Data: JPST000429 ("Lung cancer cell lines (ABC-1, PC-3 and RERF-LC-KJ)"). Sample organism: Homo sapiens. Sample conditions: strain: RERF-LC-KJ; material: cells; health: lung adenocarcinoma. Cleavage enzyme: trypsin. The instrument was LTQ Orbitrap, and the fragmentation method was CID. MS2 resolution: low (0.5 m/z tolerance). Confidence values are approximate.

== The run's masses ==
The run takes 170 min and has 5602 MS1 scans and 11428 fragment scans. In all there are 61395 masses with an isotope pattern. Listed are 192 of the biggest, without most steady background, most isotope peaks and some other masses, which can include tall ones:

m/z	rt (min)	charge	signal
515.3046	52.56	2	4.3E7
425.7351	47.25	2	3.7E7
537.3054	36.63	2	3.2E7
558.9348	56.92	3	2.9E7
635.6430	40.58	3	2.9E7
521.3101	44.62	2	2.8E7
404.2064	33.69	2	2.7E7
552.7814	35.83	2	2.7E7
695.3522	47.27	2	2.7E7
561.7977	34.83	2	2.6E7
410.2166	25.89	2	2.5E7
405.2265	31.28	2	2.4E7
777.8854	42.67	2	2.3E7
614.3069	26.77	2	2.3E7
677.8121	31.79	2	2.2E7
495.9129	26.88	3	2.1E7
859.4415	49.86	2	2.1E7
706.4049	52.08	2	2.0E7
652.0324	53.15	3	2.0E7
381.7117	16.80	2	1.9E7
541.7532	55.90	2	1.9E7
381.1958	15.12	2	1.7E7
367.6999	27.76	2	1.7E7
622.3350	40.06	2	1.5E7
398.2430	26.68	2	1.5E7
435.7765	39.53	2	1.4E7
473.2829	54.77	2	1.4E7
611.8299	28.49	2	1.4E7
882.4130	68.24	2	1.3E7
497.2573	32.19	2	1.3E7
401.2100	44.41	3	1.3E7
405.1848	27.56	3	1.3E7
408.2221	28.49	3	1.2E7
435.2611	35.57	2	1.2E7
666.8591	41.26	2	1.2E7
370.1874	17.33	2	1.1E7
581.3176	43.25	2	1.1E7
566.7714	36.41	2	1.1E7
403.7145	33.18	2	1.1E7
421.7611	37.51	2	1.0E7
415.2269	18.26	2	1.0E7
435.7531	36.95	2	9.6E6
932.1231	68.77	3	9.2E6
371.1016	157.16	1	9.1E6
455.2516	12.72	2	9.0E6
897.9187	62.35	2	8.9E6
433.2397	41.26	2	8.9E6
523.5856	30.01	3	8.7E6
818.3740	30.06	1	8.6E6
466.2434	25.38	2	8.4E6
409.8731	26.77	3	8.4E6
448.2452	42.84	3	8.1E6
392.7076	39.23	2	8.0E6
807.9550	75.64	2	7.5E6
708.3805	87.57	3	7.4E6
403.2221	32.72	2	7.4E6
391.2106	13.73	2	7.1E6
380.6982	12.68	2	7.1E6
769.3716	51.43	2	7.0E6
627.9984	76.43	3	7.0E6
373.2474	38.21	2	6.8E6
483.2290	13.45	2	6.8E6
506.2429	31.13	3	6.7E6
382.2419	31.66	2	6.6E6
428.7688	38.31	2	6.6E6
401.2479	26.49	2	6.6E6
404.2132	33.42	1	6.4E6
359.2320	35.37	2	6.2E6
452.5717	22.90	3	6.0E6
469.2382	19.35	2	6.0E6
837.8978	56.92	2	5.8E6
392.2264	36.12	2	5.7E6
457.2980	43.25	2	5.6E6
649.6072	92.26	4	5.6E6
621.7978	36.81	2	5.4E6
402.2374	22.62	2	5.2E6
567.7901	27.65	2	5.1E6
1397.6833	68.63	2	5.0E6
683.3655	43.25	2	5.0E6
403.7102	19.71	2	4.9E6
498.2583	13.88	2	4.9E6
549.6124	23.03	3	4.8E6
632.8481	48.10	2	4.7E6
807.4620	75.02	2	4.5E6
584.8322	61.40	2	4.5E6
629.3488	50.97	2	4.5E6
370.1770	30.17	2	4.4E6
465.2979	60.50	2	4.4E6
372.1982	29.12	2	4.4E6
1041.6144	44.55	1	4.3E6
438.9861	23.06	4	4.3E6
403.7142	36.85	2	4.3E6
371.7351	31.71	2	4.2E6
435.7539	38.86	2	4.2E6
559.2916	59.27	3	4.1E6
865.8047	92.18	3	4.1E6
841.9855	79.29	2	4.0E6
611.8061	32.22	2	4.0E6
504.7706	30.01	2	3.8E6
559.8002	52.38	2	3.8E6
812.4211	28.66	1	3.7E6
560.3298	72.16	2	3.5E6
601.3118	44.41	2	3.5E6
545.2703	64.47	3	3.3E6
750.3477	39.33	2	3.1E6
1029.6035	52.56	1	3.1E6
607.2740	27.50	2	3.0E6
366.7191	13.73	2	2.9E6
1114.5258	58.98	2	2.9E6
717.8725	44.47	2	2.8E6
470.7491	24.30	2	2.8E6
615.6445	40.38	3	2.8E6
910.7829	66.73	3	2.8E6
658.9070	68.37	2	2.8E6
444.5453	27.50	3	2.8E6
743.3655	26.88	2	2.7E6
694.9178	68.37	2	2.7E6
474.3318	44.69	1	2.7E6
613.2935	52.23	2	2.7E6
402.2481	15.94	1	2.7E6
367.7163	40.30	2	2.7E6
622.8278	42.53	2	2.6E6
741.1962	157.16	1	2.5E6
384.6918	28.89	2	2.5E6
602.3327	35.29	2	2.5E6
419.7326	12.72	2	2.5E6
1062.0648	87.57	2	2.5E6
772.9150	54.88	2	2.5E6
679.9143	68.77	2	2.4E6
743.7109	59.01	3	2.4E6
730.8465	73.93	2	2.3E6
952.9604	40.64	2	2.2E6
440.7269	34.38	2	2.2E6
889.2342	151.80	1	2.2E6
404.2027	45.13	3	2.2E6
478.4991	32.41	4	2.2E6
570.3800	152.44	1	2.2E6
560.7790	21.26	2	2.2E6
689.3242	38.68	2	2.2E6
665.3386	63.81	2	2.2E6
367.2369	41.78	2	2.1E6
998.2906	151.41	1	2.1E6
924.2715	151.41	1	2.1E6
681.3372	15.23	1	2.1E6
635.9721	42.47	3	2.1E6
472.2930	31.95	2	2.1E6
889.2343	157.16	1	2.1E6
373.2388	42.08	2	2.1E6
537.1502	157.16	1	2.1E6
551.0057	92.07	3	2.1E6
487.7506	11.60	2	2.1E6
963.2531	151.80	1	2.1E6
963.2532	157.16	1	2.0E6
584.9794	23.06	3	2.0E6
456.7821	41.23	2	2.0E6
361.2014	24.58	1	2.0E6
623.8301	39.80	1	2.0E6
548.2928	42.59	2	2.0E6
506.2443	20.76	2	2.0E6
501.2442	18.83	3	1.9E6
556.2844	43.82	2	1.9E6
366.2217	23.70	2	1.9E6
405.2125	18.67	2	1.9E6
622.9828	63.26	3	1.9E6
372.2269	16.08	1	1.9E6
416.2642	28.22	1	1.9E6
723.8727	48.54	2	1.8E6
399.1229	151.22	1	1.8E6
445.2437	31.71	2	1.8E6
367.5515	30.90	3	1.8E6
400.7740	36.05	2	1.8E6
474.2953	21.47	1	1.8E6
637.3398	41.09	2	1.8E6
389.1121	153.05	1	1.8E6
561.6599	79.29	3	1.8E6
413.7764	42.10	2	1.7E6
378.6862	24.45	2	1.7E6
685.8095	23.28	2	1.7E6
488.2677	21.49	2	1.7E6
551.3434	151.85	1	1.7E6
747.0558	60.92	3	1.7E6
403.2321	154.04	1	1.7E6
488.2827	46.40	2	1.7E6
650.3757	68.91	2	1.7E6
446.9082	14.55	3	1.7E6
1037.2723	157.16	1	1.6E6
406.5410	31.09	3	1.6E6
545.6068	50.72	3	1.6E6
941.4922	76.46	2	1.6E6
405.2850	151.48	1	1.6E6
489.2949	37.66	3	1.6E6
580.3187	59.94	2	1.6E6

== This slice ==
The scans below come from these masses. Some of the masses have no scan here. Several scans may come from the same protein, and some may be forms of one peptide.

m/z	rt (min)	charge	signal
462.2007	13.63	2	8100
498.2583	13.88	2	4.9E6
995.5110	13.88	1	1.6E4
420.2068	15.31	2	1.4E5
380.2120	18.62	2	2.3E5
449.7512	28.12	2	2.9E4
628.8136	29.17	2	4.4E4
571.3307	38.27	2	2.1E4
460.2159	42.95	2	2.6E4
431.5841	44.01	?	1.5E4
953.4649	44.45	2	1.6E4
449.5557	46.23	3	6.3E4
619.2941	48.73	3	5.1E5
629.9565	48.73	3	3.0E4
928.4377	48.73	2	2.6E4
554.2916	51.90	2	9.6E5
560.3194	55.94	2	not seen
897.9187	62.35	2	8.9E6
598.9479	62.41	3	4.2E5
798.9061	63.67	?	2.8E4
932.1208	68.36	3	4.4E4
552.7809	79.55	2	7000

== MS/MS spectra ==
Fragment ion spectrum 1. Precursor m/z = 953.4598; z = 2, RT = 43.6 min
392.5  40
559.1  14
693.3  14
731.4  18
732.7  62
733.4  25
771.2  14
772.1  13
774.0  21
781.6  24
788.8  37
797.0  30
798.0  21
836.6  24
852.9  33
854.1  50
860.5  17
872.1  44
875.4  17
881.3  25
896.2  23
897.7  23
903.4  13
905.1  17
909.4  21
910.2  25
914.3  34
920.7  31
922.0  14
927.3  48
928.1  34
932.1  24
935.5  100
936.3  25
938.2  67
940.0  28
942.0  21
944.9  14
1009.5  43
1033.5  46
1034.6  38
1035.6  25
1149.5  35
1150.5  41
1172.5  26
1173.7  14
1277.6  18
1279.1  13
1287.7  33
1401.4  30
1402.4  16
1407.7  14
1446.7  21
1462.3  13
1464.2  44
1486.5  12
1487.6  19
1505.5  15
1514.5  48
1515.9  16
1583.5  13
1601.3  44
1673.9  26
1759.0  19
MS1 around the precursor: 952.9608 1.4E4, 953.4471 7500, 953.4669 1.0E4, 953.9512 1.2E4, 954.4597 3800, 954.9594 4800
Fragment annotation:
  392.5 y4
  733.4 y7
  896.2 y8
  1033.5 y9
  1277.6 y11
  852.9 y15++
  909.4 y16++
  1009.5 b9
  1172.5 b10
  836.6 b15++
  1759.0 b16
  1034.6 y9 M+1
  1173.7 b10 M+1
Plausible peptides:
1. SLLEGQEDHYNNLSASK via the M+1 peak (confidence 0.85)
2. another sequence or form (confidence 0.15)

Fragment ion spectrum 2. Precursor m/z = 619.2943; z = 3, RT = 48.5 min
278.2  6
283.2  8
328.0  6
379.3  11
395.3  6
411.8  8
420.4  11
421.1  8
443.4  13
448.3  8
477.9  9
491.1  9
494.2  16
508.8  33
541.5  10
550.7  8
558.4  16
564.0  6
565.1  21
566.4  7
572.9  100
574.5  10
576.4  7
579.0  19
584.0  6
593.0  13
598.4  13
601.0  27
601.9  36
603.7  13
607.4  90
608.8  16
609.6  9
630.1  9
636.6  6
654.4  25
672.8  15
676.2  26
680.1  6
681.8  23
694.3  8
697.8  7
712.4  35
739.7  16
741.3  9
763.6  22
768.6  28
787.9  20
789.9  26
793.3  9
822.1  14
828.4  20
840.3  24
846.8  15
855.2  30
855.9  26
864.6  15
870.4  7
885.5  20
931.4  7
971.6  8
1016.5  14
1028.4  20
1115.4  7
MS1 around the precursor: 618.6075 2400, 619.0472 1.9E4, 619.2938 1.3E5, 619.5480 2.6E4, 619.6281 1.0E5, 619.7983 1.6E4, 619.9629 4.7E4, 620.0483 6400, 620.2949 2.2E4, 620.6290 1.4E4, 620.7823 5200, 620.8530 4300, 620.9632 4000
Fragment annotation:
  278.2 y2
  379.3 y3
  494.2 y4
  712.4 y6
  840.3 y7
  971.6 y8
  1028.4 y9
  1115.4 y10
  558.4 y10++
  601.9 y11++
  822.1 y15++
  654.4 b6
  741.3 b7
  828.4 b8
  885.5 b9
  443.4 b9++
  1016.5 b10
  508.8 b10++
  572.9 b11++
  681.8 b13++
  739.7 b14++
  789.9 b15++
  855.2 b16++
  694.3 y6-H2O
  607.4 b12-H2O++
  672.8 b13-H2O++
  283.2 a3
Plausible peptides:
1. GRPMVISSGMQSMDTMK (confidence 0.99)

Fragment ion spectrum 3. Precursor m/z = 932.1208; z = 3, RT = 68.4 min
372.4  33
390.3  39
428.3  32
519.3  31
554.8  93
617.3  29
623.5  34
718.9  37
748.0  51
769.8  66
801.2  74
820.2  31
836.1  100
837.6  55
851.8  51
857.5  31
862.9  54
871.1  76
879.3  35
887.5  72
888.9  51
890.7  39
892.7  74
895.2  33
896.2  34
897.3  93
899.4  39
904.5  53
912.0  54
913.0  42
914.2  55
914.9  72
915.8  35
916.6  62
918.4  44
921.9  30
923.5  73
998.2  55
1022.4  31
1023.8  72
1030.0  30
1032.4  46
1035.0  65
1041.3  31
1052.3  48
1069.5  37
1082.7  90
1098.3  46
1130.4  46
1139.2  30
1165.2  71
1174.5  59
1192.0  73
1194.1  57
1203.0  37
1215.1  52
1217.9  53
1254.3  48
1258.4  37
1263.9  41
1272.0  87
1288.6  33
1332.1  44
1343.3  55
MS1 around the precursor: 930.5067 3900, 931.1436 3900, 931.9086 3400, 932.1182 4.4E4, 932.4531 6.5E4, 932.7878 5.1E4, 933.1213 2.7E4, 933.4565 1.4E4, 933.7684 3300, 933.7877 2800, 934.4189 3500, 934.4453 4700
Fragment annotation:
  390.3 y3
  887.5 y8
  801.2 y14++
  1022.4 y18++
  897.3 b15++
  921.9 y16-NH3++
Plausible peptides:
1. VEEDDYPSEELLEDENAINAKRSK via the M+1 peak (confidence 0.30)
2. another sequence or form (confidence 0.70)

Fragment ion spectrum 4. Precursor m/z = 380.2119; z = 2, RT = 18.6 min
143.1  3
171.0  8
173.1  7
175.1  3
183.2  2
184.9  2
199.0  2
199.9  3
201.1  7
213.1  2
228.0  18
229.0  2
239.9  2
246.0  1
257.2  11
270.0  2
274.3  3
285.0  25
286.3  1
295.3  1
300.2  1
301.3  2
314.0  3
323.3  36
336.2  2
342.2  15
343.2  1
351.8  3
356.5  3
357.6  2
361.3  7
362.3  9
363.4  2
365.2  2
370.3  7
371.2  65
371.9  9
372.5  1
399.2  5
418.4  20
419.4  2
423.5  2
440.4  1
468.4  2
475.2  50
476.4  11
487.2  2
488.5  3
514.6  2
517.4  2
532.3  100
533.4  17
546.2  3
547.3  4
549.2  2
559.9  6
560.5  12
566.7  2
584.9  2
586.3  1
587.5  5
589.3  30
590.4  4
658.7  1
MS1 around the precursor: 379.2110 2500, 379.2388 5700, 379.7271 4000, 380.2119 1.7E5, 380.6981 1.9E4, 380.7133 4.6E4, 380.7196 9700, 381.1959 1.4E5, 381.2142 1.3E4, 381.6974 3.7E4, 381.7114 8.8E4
Fragment annotation:
  175.1 y1
  274.3 y2
  361.3 y3
  418.4 y4
  475.2 y5
  532.3 y6
  323.3 y7++
  228.0 b3
  285.0 b4
  342.2 b5
  399.2 b6
  257.2 y2-NH3 or a4
  371.2 p-H2O++
  419.4 y4 M+1
  476.4 y5 M+1
  533.4 y6 M+1
Plausible peptides:
1. GGLGGGSVR (confidence 0.99)

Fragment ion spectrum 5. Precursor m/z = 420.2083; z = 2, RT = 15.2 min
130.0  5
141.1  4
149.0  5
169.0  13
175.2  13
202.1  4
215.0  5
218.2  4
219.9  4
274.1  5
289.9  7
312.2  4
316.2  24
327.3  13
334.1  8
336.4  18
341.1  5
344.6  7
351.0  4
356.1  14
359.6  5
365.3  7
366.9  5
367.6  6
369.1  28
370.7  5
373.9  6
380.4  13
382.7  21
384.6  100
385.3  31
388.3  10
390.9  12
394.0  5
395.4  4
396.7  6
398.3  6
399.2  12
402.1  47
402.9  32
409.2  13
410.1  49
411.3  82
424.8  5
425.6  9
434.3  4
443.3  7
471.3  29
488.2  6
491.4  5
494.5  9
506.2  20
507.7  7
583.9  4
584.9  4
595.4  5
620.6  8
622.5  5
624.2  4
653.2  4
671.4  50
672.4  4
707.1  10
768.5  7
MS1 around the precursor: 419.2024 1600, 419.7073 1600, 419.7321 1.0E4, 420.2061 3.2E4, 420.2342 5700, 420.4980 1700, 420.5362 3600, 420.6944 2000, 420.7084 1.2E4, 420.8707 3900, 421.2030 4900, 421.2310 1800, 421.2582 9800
Fragment annotation:
  219.9 y3
  334.1 y5
  471.3 y6
  671.4 y8
  336.4 y8++
  384.6 y9++
  169.0 b2
  369.1 b4
  506.2 b5
  707.1 b8
  382.7 b9++
  202.1 y3-H2O
  653.2 y8-H2O
  327.3 y8-H2O++
  351.0 b4-H2O
  488.2 b5-H2O
  141.1 a2
  341.1 a4
  411.3 p-H2O++
  672.4 y8 M+1
Plausible peptides:
1. APSIHGGSGG (confidence 0.99)

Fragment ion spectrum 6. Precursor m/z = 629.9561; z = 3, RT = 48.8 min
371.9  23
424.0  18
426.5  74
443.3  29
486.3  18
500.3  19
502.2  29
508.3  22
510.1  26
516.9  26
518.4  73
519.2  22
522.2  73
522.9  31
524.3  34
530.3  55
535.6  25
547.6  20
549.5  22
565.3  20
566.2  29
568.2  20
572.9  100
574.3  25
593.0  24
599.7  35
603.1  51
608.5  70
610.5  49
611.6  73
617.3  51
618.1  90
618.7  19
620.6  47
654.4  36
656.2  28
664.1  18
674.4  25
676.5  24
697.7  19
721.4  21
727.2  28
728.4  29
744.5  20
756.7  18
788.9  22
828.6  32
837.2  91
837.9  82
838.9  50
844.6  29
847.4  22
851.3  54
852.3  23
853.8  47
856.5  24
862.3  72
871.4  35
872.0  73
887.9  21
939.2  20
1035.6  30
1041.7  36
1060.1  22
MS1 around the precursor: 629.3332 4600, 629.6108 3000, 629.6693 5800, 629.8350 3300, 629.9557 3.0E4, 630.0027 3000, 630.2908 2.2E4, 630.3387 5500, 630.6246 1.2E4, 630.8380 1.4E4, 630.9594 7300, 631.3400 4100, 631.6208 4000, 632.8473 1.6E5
Relative to scan 2, the neutral mass is about 31.99 Da heavier. Recurring here: scan 2's b6, b8, b9++ and b11++. Moved by the same mass, divided by the ion's charge: that scan's b16++ to 871.4, y10++ to 574.3, y11++ to 618.1, y15++ to 837.9.
Fragment annotation:
  510.1 y4
  502.2 y8++
  574.3 y10++
  618.1 y11++
  674.4 y12++
  837.9 y15++
  654.4 b6
  828.6 b8
  443.3 b9++
  572.9 b11++
  871.4 b16++
Plausible peptides:
1. GRPMVISSGMQSM[Oxidation]DTM[Oxidation]K (confidence 0.60)
2. GRPMVISSGM[Oxidation]QSMDTM[Oxidation]K (confidence 0.20)
3. GRPMVISSGM[Oxidation]QSM[Oxidation]DTMK (confidence 0.15)
Too few site-determining ions to place the modification firmly.

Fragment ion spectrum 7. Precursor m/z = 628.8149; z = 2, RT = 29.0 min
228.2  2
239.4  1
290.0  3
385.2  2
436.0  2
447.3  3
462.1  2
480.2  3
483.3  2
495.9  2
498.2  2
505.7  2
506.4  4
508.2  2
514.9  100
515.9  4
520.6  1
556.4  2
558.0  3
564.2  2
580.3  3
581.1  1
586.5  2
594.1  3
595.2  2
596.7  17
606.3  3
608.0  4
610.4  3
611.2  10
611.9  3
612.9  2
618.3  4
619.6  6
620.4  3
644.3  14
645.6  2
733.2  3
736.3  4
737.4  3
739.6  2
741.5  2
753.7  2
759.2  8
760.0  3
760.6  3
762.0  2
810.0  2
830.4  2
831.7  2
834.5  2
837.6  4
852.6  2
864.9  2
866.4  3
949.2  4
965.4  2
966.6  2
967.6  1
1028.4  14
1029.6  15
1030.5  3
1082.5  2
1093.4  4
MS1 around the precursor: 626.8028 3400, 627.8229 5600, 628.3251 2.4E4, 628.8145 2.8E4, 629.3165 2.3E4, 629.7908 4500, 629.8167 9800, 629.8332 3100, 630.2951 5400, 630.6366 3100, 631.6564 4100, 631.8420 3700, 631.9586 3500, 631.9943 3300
Fragment annotation:
  290.0 y2
  644.3 y6
  759.2 y7
  1028.4 y10
  514.9 y10++
  498.2 b5
  480.2 b5-H2O
  760.0 y7 M+1
Plausible peptides:
1. EVPTADPTGVDR (confidence 0.99)

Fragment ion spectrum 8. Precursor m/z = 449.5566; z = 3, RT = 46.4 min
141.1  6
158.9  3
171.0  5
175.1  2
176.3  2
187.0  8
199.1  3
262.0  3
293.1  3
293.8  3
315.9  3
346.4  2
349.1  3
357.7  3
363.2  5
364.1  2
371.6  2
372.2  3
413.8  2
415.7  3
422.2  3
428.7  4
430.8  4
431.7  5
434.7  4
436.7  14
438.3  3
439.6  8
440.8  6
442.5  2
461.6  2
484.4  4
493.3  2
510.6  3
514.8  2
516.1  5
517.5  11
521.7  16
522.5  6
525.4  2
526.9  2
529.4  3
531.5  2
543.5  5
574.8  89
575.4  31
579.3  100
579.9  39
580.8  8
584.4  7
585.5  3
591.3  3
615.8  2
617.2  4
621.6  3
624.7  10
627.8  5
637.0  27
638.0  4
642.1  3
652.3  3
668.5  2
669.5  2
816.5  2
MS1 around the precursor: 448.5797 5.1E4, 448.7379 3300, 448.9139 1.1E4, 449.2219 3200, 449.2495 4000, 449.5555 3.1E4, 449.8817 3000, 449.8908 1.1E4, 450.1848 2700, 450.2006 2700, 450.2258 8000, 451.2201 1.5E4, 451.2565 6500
Fragment annotation:
  517.5 y5
  187.0 b2
  436.7 y9-NH3++ or y9-H2O++
Plausible peptides:
1. DAEAAEATAEGALK (confidence 0.85)
2. another sequence or form (confidence 0.15)

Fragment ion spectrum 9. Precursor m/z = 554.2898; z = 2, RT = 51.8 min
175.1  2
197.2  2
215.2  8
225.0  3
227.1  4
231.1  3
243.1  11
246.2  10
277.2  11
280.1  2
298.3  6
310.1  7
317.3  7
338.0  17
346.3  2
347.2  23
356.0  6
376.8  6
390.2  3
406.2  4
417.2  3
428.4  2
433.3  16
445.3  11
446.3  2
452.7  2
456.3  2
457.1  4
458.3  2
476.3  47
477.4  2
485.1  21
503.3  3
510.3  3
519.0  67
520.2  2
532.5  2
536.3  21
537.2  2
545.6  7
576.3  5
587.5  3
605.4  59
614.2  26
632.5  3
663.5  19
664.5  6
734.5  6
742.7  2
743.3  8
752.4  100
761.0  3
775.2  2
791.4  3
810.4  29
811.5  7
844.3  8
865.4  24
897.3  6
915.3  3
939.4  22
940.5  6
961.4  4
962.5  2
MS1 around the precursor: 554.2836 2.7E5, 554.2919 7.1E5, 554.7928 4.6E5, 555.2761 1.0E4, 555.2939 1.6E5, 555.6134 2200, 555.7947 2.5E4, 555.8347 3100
Fragment annotation:
  175.1 y1
  246.2 y2
  347.2 y3
  476.3 y4
  605.4 y5
  752.4 y6
  376.8 y6++
  865.4 y7
  433.3 y7++
  243.1 b2
  503.3 b4
  632.5 b5
  458.3 y4-H2O
  743.3 b6-H2O
  215.2 a2
  477.4 y4 M+1
Plausible peptides:
1. ELIFEETAR (confidence 0.55)
2. ELIFQ[Deamidated]ETAR (confidence 0.35)
The fragments do not clearly separate these candidates.

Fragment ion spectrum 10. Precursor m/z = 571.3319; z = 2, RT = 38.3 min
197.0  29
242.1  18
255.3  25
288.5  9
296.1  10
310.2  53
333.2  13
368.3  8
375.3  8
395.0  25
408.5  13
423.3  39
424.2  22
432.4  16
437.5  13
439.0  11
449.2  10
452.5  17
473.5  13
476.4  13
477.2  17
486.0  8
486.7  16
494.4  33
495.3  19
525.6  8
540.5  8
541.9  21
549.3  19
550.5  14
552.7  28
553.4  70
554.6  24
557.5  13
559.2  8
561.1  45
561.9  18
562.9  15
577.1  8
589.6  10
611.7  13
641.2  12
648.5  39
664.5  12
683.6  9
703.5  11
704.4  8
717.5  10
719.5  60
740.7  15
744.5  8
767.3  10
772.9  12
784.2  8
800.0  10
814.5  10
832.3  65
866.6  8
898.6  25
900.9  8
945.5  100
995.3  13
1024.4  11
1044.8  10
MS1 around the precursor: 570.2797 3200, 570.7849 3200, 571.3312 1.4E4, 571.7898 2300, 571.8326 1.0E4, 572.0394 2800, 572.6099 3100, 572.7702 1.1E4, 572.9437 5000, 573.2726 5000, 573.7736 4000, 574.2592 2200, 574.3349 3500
Fragment annotation:
  375.3 y3
  432.4 y4
  561.1 y5
  648.5 y6
  719.5 y7
  832.3 y8
  945.5 y9
  473.5 y9++
  197.0 b2
  310.2 b3
  423.3 b4
  494.4 b5
  767.3 b8
  866.6 b9
  814.5 y8-H2O
  476.4 b5-H2O
  561.9 y5 M+1
Plausible peptides:
1. PVIIASEGVEK (confidence 0.99)

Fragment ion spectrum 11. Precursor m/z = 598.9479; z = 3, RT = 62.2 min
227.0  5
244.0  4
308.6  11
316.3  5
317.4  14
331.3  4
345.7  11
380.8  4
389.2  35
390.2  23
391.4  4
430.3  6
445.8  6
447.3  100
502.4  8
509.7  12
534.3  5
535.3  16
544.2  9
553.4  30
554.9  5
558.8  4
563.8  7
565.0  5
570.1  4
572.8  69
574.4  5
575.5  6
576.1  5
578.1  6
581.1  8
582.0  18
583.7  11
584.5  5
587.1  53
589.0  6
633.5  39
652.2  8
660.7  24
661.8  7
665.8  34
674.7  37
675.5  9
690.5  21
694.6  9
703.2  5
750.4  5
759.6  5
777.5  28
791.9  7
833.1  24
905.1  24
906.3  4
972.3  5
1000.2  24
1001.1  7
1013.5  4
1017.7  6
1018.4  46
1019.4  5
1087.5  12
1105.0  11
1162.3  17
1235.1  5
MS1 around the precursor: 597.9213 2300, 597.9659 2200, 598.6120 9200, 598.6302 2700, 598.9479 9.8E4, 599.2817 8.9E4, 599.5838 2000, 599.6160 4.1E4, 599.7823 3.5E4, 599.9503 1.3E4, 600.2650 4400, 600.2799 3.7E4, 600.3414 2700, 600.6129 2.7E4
Fragment annotation:
  430.3 y4
  660.7 y6
  553.4 y11++
  582.0 y12++
  633.5 b7
  317.4 b7++
  690.5 b8
  445.8 b10++
  316.3 y3-NH3
  674.7 b15-H2O++
  661.8 y6 M+1
Plausible peptides:
1. TGTTGQSGAESGTTEPSAR (confidence 0.85)
2. another sequence or form (confidence 0.15)

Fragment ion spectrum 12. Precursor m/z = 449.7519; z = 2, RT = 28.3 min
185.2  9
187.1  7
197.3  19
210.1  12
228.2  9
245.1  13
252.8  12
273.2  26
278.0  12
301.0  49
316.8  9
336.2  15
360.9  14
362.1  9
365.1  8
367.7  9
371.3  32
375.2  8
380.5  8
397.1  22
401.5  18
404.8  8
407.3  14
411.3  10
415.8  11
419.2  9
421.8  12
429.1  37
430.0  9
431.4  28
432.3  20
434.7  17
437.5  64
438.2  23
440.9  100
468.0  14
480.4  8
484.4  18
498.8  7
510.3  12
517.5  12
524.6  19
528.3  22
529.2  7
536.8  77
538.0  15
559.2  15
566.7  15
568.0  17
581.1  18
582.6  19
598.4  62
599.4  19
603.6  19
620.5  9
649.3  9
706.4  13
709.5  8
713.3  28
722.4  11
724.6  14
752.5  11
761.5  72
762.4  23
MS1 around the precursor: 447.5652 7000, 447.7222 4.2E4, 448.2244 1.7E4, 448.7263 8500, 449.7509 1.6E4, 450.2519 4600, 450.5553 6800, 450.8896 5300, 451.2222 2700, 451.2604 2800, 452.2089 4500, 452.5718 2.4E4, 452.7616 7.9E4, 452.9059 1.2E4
Fragment annotation:
  371.3 y3
  484.4 y4
  598.4 y5
  761.5 y6
  301.0 b2
  528.3 b4
  510.3 b4-H2O
  706.4 b6-H2O
  273.2 a2
  440.9 p-H2O++
  529.2 b4 M+1
  599.4 y5 M+1
  762.4 y6 M+1
Plausible peptides:
1. HYNIPVR (confidence 0.80)
2. another sequence or form (confidence 0.20)

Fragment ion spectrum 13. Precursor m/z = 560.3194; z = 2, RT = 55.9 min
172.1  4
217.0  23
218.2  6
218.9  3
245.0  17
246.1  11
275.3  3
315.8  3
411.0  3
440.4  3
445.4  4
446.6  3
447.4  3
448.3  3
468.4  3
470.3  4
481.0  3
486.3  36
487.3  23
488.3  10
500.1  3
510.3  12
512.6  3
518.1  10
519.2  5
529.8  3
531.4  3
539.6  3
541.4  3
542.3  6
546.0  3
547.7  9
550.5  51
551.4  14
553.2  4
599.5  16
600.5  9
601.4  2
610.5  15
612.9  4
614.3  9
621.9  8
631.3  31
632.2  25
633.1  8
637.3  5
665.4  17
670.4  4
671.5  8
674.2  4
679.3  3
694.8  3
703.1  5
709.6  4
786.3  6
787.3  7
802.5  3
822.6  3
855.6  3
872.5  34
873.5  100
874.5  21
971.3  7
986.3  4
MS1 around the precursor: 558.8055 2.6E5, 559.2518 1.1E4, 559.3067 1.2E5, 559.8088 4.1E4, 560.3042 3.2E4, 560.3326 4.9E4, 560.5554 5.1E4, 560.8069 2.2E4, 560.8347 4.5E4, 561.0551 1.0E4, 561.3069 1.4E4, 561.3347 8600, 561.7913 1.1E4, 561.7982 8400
Fragment annotation:
  246.1 y2
  873.5 y8
  488.3 b4
  787.3 b7
  874.5 b8
  614.3 y6-H2O
  855.6 y8-H2O
  470.3 b4-H2O
Plausible peptides:
1. M[Oxidation]VQIVISSAR (confidence 0.80)
2. another sequence or form (confidence 0.20)

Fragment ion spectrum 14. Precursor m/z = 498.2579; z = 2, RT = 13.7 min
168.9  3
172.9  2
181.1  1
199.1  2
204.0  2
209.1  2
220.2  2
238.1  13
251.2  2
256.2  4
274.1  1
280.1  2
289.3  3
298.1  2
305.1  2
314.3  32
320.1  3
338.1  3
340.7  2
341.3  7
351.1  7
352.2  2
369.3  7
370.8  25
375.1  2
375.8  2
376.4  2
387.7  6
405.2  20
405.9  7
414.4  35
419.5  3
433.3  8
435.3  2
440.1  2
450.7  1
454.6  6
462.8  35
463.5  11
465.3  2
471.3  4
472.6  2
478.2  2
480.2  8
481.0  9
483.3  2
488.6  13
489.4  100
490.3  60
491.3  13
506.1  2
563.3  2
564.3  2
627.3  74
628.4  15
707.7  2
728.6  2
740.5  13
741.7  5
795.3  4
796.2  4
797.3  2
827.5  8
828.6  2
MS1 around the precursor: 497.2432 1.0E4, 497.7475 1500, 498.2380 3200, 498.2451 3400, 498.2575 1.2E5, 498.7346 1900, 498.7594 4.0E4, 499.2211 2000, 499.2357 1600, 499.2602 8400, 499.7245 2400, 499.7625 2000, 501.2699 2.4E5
Relative to scan 5, this peptide measures about 156.10 Da heavier. Recurring here: that scan's b4. Moved by the same mass, divided by the ion's charge: scan 5's y5 to 490.3 (y6 here), y6 to 627.3 (y7 here), y8 to 827.5 (y9 here), y8++ to 414.4 (y9++ here), y9++ to 462.8 (y10++ here).
Fragment annotation:
  289.3 y3
  433.3 y5
  490.3 y6
  627.3 y7
  314.3 y7++
  740.5 y8
  370.8 y8++
  827.5 y9
  414.4 y9++
  462.8 y10++
  256.2 b3
  369.3 b4
  563.3 b6
  405.2 y9-H2O++
  238.1 b3-H2O
  341.3 a4
  489.4 p-H2O++
  491.3 y6 M+1
  628.4 y7 M+1
  741.7 y8 M+1
  828.6 y9 M+1
Plausible peptides:
1. APSIHGGSGGR (confidence 0.99)

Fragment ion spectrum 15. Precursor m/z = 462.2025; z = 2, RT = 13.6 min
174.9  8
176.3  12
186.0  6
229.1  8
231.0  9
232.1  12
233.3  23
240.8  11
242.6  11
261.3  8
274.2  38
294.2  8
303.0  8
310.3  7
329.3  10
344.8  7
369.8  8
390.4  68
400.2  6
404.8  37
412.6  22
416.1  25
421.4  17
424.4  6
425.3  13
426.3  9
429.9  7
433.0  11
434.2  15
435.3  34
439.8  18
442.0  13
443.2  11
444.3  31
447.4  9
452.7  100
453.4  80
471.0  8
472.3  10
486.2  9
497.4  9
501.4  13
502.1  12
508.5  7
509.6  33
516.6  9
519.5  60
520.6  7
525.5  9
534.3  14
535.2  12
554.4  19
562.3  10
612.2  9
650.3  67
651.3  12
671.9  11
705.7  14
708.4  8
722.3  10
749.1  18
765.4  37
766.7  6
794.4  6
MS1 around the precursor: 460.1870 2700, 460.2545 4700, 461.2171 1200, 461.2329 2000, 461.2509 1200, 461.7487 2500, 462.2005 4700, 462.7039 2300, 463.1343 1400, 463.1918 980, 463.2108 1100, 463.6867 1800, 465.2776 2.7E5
Fragment annotation:
  390.4 y3
  519.5 y4
  650.3 y5
  765.4 y6
  274.2 b3
  534.3 b5
  453.4 p-H2O++
  520.6 y4 M+1
  651.3 y5 M+1
Plausible peptides:
1. TGDMESQR (confidence 0.99)

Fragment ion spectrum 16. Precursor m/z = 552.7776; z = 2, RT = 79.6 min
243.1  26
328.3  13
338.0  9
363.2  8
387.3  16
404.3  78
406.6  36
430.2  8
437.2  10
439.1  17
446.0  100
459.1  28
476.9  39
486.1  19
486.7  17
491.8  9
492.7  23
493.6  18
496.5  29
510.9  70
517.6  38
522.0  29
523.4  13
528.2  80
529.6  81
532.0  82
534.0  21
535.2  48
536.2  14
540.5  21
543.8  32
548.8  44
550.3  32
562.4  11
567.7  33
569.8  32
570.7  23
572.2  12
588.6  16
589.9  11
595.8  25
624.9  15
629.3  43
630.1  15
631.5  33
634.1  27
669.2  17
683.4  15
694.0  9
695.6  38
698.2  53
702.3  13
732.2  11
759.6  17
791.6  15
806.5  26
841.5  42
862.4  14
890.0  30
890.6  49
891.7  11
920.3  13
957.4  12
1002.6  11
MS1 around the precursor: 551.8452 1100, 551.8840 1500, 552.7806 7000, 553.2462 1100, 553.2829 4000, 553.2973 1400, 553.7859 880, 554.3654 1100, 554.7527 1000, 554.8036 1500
Fragment annotation: no ion series assigned
Plausible peptides: no peptide assigned

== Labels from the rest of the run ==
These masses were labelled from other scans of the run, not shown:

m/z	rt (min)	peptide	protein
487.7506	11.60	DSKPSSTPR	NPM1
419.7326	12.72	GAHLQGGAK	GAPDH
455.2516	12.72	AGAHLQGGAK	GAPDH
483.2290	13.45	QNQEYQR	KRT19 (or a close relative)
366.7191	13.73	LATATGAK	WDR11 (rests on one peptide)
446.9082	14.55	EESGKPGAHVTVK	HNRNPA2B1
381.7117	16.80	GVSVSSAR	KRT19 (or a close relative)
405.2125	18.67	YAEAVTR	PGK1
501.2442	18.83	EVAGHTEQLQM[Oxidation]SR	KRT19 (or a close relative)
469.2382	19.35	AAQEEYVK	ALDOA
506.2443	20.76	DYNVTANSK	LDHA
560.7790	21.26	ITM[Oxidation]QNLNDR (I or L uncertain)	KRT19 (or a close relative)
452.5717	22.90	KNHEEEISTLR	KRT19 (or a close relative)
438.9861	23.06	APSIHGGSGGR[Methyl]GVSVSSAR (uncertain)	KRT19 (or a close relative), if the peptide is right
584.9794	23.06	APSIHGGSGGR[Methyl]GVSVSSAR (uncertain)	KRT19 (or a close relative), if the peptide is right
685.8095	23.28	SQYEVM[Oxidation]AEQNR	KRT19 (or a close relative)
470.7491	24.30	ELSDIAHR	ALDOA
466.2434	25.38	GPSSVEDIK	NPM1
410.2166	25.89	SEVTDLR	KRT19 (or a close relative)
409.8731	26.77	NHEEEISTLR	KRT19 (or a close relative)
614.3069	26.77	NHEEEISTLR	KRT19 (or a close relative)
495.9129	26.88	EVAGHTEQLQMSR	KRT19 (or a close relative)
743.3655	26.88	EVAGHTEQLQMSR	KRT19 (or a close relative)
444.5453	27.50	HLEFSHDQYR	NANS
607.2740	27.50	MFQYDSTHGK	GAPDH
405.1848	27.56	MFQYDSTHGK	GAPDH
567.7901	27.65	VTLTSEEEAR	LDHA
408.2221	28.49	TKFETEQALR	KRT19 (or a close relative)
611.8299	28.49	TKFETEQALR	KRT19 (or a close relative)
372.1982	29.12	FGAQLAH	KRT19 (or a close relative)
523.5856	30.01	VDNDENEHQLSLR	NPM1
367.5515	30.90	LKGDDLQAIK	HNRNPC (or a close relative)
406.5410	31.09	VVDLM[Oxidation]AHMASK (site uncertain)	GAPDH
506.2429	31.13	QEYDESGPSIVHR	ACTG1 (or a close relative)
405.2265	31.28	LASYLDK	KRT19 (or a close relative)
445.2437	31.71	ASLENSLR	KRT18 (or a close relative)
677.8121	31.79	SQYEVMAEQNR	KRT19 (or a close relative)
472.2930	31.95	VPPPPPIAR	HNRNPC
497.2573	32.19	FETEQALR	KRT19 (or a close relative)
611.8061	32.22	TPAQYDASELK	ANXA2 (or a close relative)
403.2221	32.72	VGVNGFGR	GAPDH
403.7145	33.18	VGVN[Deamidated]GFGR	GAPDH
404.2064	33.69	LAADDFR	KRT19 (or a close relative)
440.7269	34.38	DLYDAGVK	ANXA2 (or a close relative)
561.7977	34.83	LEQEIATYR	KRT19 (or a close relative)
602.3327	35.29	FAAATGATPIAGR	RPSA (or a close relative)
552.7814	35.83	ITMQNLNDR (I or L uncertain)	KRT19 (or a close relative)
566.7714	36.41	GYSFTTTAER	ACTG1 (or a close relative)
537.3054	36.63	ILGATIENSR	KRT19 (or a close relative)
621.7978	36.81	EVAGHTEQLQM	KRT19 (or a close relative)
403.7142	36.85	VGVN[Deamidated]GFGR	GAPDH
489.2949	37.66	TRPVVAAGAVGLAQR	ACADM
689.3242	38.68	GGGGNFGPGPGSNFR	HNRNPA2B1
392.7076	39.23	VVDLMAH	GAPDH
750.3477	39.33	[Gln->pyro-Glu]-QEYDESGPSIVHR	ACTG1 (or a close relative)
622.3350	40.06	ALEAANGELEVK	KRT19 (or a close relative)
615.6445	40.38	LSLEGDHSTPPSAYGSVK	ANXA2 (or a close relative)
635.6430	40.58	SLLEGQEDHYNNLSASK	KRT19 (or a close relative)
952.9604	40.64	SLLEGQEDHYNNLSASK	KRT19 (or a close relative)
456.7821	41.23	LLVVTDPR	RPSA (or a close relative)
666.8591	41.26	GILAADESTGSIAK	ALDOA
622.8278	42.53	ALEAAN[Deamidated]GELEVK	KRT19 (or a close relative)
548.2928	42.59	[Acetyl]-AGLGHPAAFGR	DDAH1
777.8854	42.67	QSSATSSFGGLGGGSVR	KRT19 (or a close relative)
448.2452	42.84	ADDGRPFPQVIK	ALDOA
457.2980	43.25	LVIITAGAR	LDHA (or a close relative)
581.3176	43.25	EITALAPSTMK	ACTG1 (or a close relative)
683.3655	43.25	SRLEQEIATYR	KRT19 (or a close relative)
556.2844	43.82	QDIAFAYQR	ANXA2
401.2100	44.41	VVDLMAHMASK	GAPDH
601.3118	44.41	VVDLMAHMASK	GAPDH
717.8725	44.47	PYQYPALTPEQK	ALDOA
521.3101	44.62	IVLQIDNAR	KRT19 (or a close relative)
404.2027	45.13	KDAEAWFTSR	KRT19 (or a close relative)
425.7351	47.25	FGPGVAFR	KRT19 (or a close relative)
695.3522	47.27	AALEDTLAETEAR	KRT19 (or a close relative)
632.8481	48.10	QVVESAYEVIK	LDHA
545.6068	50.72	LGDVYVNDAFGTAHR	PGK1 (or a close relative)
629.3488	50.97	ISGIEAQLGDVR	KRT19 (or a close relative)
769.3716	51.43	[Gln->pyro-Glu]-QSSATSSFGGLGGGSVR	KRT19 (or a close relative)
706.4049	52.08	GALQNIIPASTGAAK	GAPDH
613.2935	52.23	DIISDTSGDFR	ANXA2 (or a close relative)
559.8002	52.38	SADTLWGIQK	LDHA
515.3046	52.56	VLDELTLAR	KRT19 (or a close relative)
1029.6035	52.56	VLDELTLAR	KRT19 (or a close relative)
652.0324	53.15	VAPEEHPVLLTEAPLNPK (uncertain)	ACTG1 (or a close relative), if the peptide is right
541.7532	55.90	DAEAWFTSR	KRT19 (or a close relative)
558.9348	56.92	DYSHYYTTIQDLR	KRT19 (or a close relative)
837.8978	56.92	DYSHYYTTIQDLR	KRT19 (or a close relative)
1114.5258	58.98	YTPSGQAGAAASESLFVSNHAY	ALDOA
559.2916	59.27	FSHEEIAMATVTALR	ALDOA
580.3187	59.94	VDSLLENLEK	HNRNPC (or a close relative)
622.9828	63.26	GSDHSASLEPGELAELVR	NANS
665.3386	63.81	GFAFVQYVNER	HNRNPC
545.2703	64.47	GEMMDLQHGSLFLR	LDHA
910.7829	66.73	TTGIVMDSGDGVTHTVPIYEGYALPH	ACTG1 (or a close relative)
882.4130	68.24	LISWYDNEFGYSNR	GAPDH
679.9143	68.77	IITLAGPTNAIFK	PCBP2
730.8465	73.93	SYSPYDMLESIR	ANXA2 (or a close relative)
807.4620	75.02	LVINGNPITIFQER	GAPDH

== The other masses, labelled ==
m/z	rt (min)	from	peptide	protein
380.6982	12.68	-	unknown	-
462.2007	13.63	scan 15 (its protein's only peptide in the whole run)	TGDMESQR	TBCC (rests on one peptide)
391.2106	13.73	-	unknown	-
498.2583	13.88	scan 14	APSIHGGSGGR	KRT19 (or a close relative)
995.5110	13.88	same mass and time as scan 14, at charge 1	APSIHGGSGGR	KRT19 (or a close relative)
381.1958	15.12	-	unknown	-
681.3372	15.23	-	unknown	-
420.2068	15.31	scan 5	APSIHGGSGG	KRT19 (or a close relative)
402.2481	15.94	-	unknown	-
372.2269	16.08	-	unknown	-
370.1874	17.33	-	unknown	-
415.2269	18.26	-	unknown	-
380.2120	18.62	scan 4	GGLGGGSVR	KRT19 (or a close relative)
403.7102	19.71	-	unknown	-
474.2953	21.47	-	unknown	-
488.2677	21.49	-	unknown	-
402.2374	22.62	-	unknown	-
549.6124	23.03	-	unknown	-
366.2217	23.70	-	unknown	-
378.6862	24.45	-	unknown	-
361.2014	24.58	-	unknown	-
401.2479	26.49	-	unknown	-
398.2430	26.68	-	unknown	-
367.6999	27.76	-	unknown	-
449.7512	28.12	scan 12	HYNIPVR (uncertain)	OTULIN, if the peptide is right
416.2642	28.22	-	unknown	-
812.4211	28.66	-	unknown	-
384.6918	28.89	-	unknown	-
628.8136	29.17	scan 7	EVPTADPTGVDR	LRATD2
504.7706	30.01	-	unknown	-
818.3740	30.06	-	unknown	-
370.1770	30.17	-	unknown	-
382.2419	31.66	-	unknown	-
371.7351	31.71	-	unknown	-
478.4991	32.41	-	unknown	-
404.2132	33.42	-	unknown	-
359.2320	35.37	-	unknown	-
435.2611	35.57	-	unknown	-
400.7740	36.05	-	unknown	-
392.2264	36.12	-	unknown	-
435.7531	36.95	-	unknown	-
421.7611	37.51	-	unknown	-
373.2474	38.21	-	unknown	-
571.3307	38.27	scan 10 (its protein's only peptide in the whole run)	PVIIASEGVEK	SRP54 (rests on one peptide)
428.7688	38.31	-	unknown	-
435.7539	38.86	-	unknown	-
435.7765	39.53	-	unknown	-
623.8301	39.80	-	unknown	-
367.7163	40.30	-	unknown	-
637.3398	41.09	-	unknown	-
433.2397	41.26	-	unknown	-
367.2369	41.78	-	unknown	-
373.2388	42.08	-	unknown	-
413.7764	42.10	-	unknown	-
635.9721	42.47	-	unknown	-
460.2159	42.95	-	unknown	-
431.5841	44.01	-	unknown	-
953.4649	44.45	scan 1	SLLEGQEDHYNNLSASK via the M+1 peak	KRT19 (or a close relative)
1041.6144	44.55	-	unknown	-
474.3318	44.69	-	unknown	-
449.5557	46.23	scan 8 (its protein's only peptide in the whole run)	DAEAAEATAEGALK	NCOR2 (rests on one peptide)
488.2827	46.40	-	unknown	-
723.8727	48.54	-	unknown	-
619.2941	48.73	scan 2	GRPMVISSGMQSMDTMK	NANS
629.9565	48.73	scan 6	GRPMVISSGMQSM[Oxidation]DTM[Oxidation]K (site uncertain)	NANS
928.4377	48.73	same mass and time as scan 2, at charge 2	GRPMVISSGMQSMDTMK	NANS
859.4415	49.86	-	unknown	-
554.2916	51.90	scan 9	ELIFEETAR (uncertain)	MAPK1, if the peptide is right
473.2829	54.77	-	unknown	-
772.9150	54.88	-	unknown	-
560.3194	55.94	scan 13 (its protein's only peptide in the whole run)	M[Oxidation]VQIVISSAR (uncertain)	CHTF8, if the peptide is right (rests on one peptide)
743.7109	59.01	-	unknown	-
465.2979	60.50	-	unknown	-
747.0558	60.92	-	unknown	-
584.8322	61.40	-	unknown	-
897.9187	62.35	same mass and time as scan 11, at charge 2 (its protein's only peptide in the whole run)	TGTTGQSGAESGTTEPSAR	MUC19 (rests on one peptide)
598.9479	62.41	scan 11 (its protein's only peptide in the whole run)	TGTTGQSGAESGTTEPSAR	MUC19 (rests on one peptide)
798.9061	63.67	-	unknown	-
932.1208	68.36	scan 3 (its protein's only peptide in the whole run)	VEEDDYPSEELLEDENAINAKRSK via the M+1 peak (only a guess)	MIA3, if the peptide is right (rests on one peptide)
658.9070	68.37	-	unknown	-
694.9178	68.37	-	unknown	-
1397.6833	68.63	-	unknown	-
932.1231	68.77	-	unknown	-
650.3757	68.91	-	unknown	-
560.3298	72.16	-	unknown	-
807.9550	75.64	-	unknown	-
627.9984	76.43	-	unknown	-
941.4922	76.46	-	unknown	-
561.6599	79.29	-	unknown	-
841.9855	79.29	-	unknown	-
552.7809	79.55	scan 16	unknown	-
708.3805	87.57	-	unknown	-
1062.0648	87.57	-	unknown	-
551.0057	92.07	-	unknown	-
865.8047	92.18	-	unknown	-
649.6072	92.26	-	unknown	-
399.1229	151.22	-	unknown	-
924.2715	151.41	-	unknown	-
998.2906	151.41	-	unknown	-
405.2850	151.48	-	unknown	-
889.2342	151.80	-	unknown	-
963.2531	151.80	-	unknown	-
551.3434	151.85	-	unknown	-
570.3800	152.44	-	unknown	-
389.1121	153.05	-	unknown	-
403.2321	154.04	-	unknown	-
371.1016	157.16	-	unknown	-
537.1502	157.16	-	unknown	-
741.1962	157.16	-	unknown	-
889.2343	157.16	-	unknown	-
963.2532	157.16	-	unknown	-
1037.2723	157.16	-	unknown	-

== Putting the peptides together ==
- Scans 1, 4, 5 and 14: 4 peptides of Keratin, type I cytoskeletal 19 (KRT19, P08727). These scans cover residues 16-24, 33-43 and 382-398 of its 400 residues.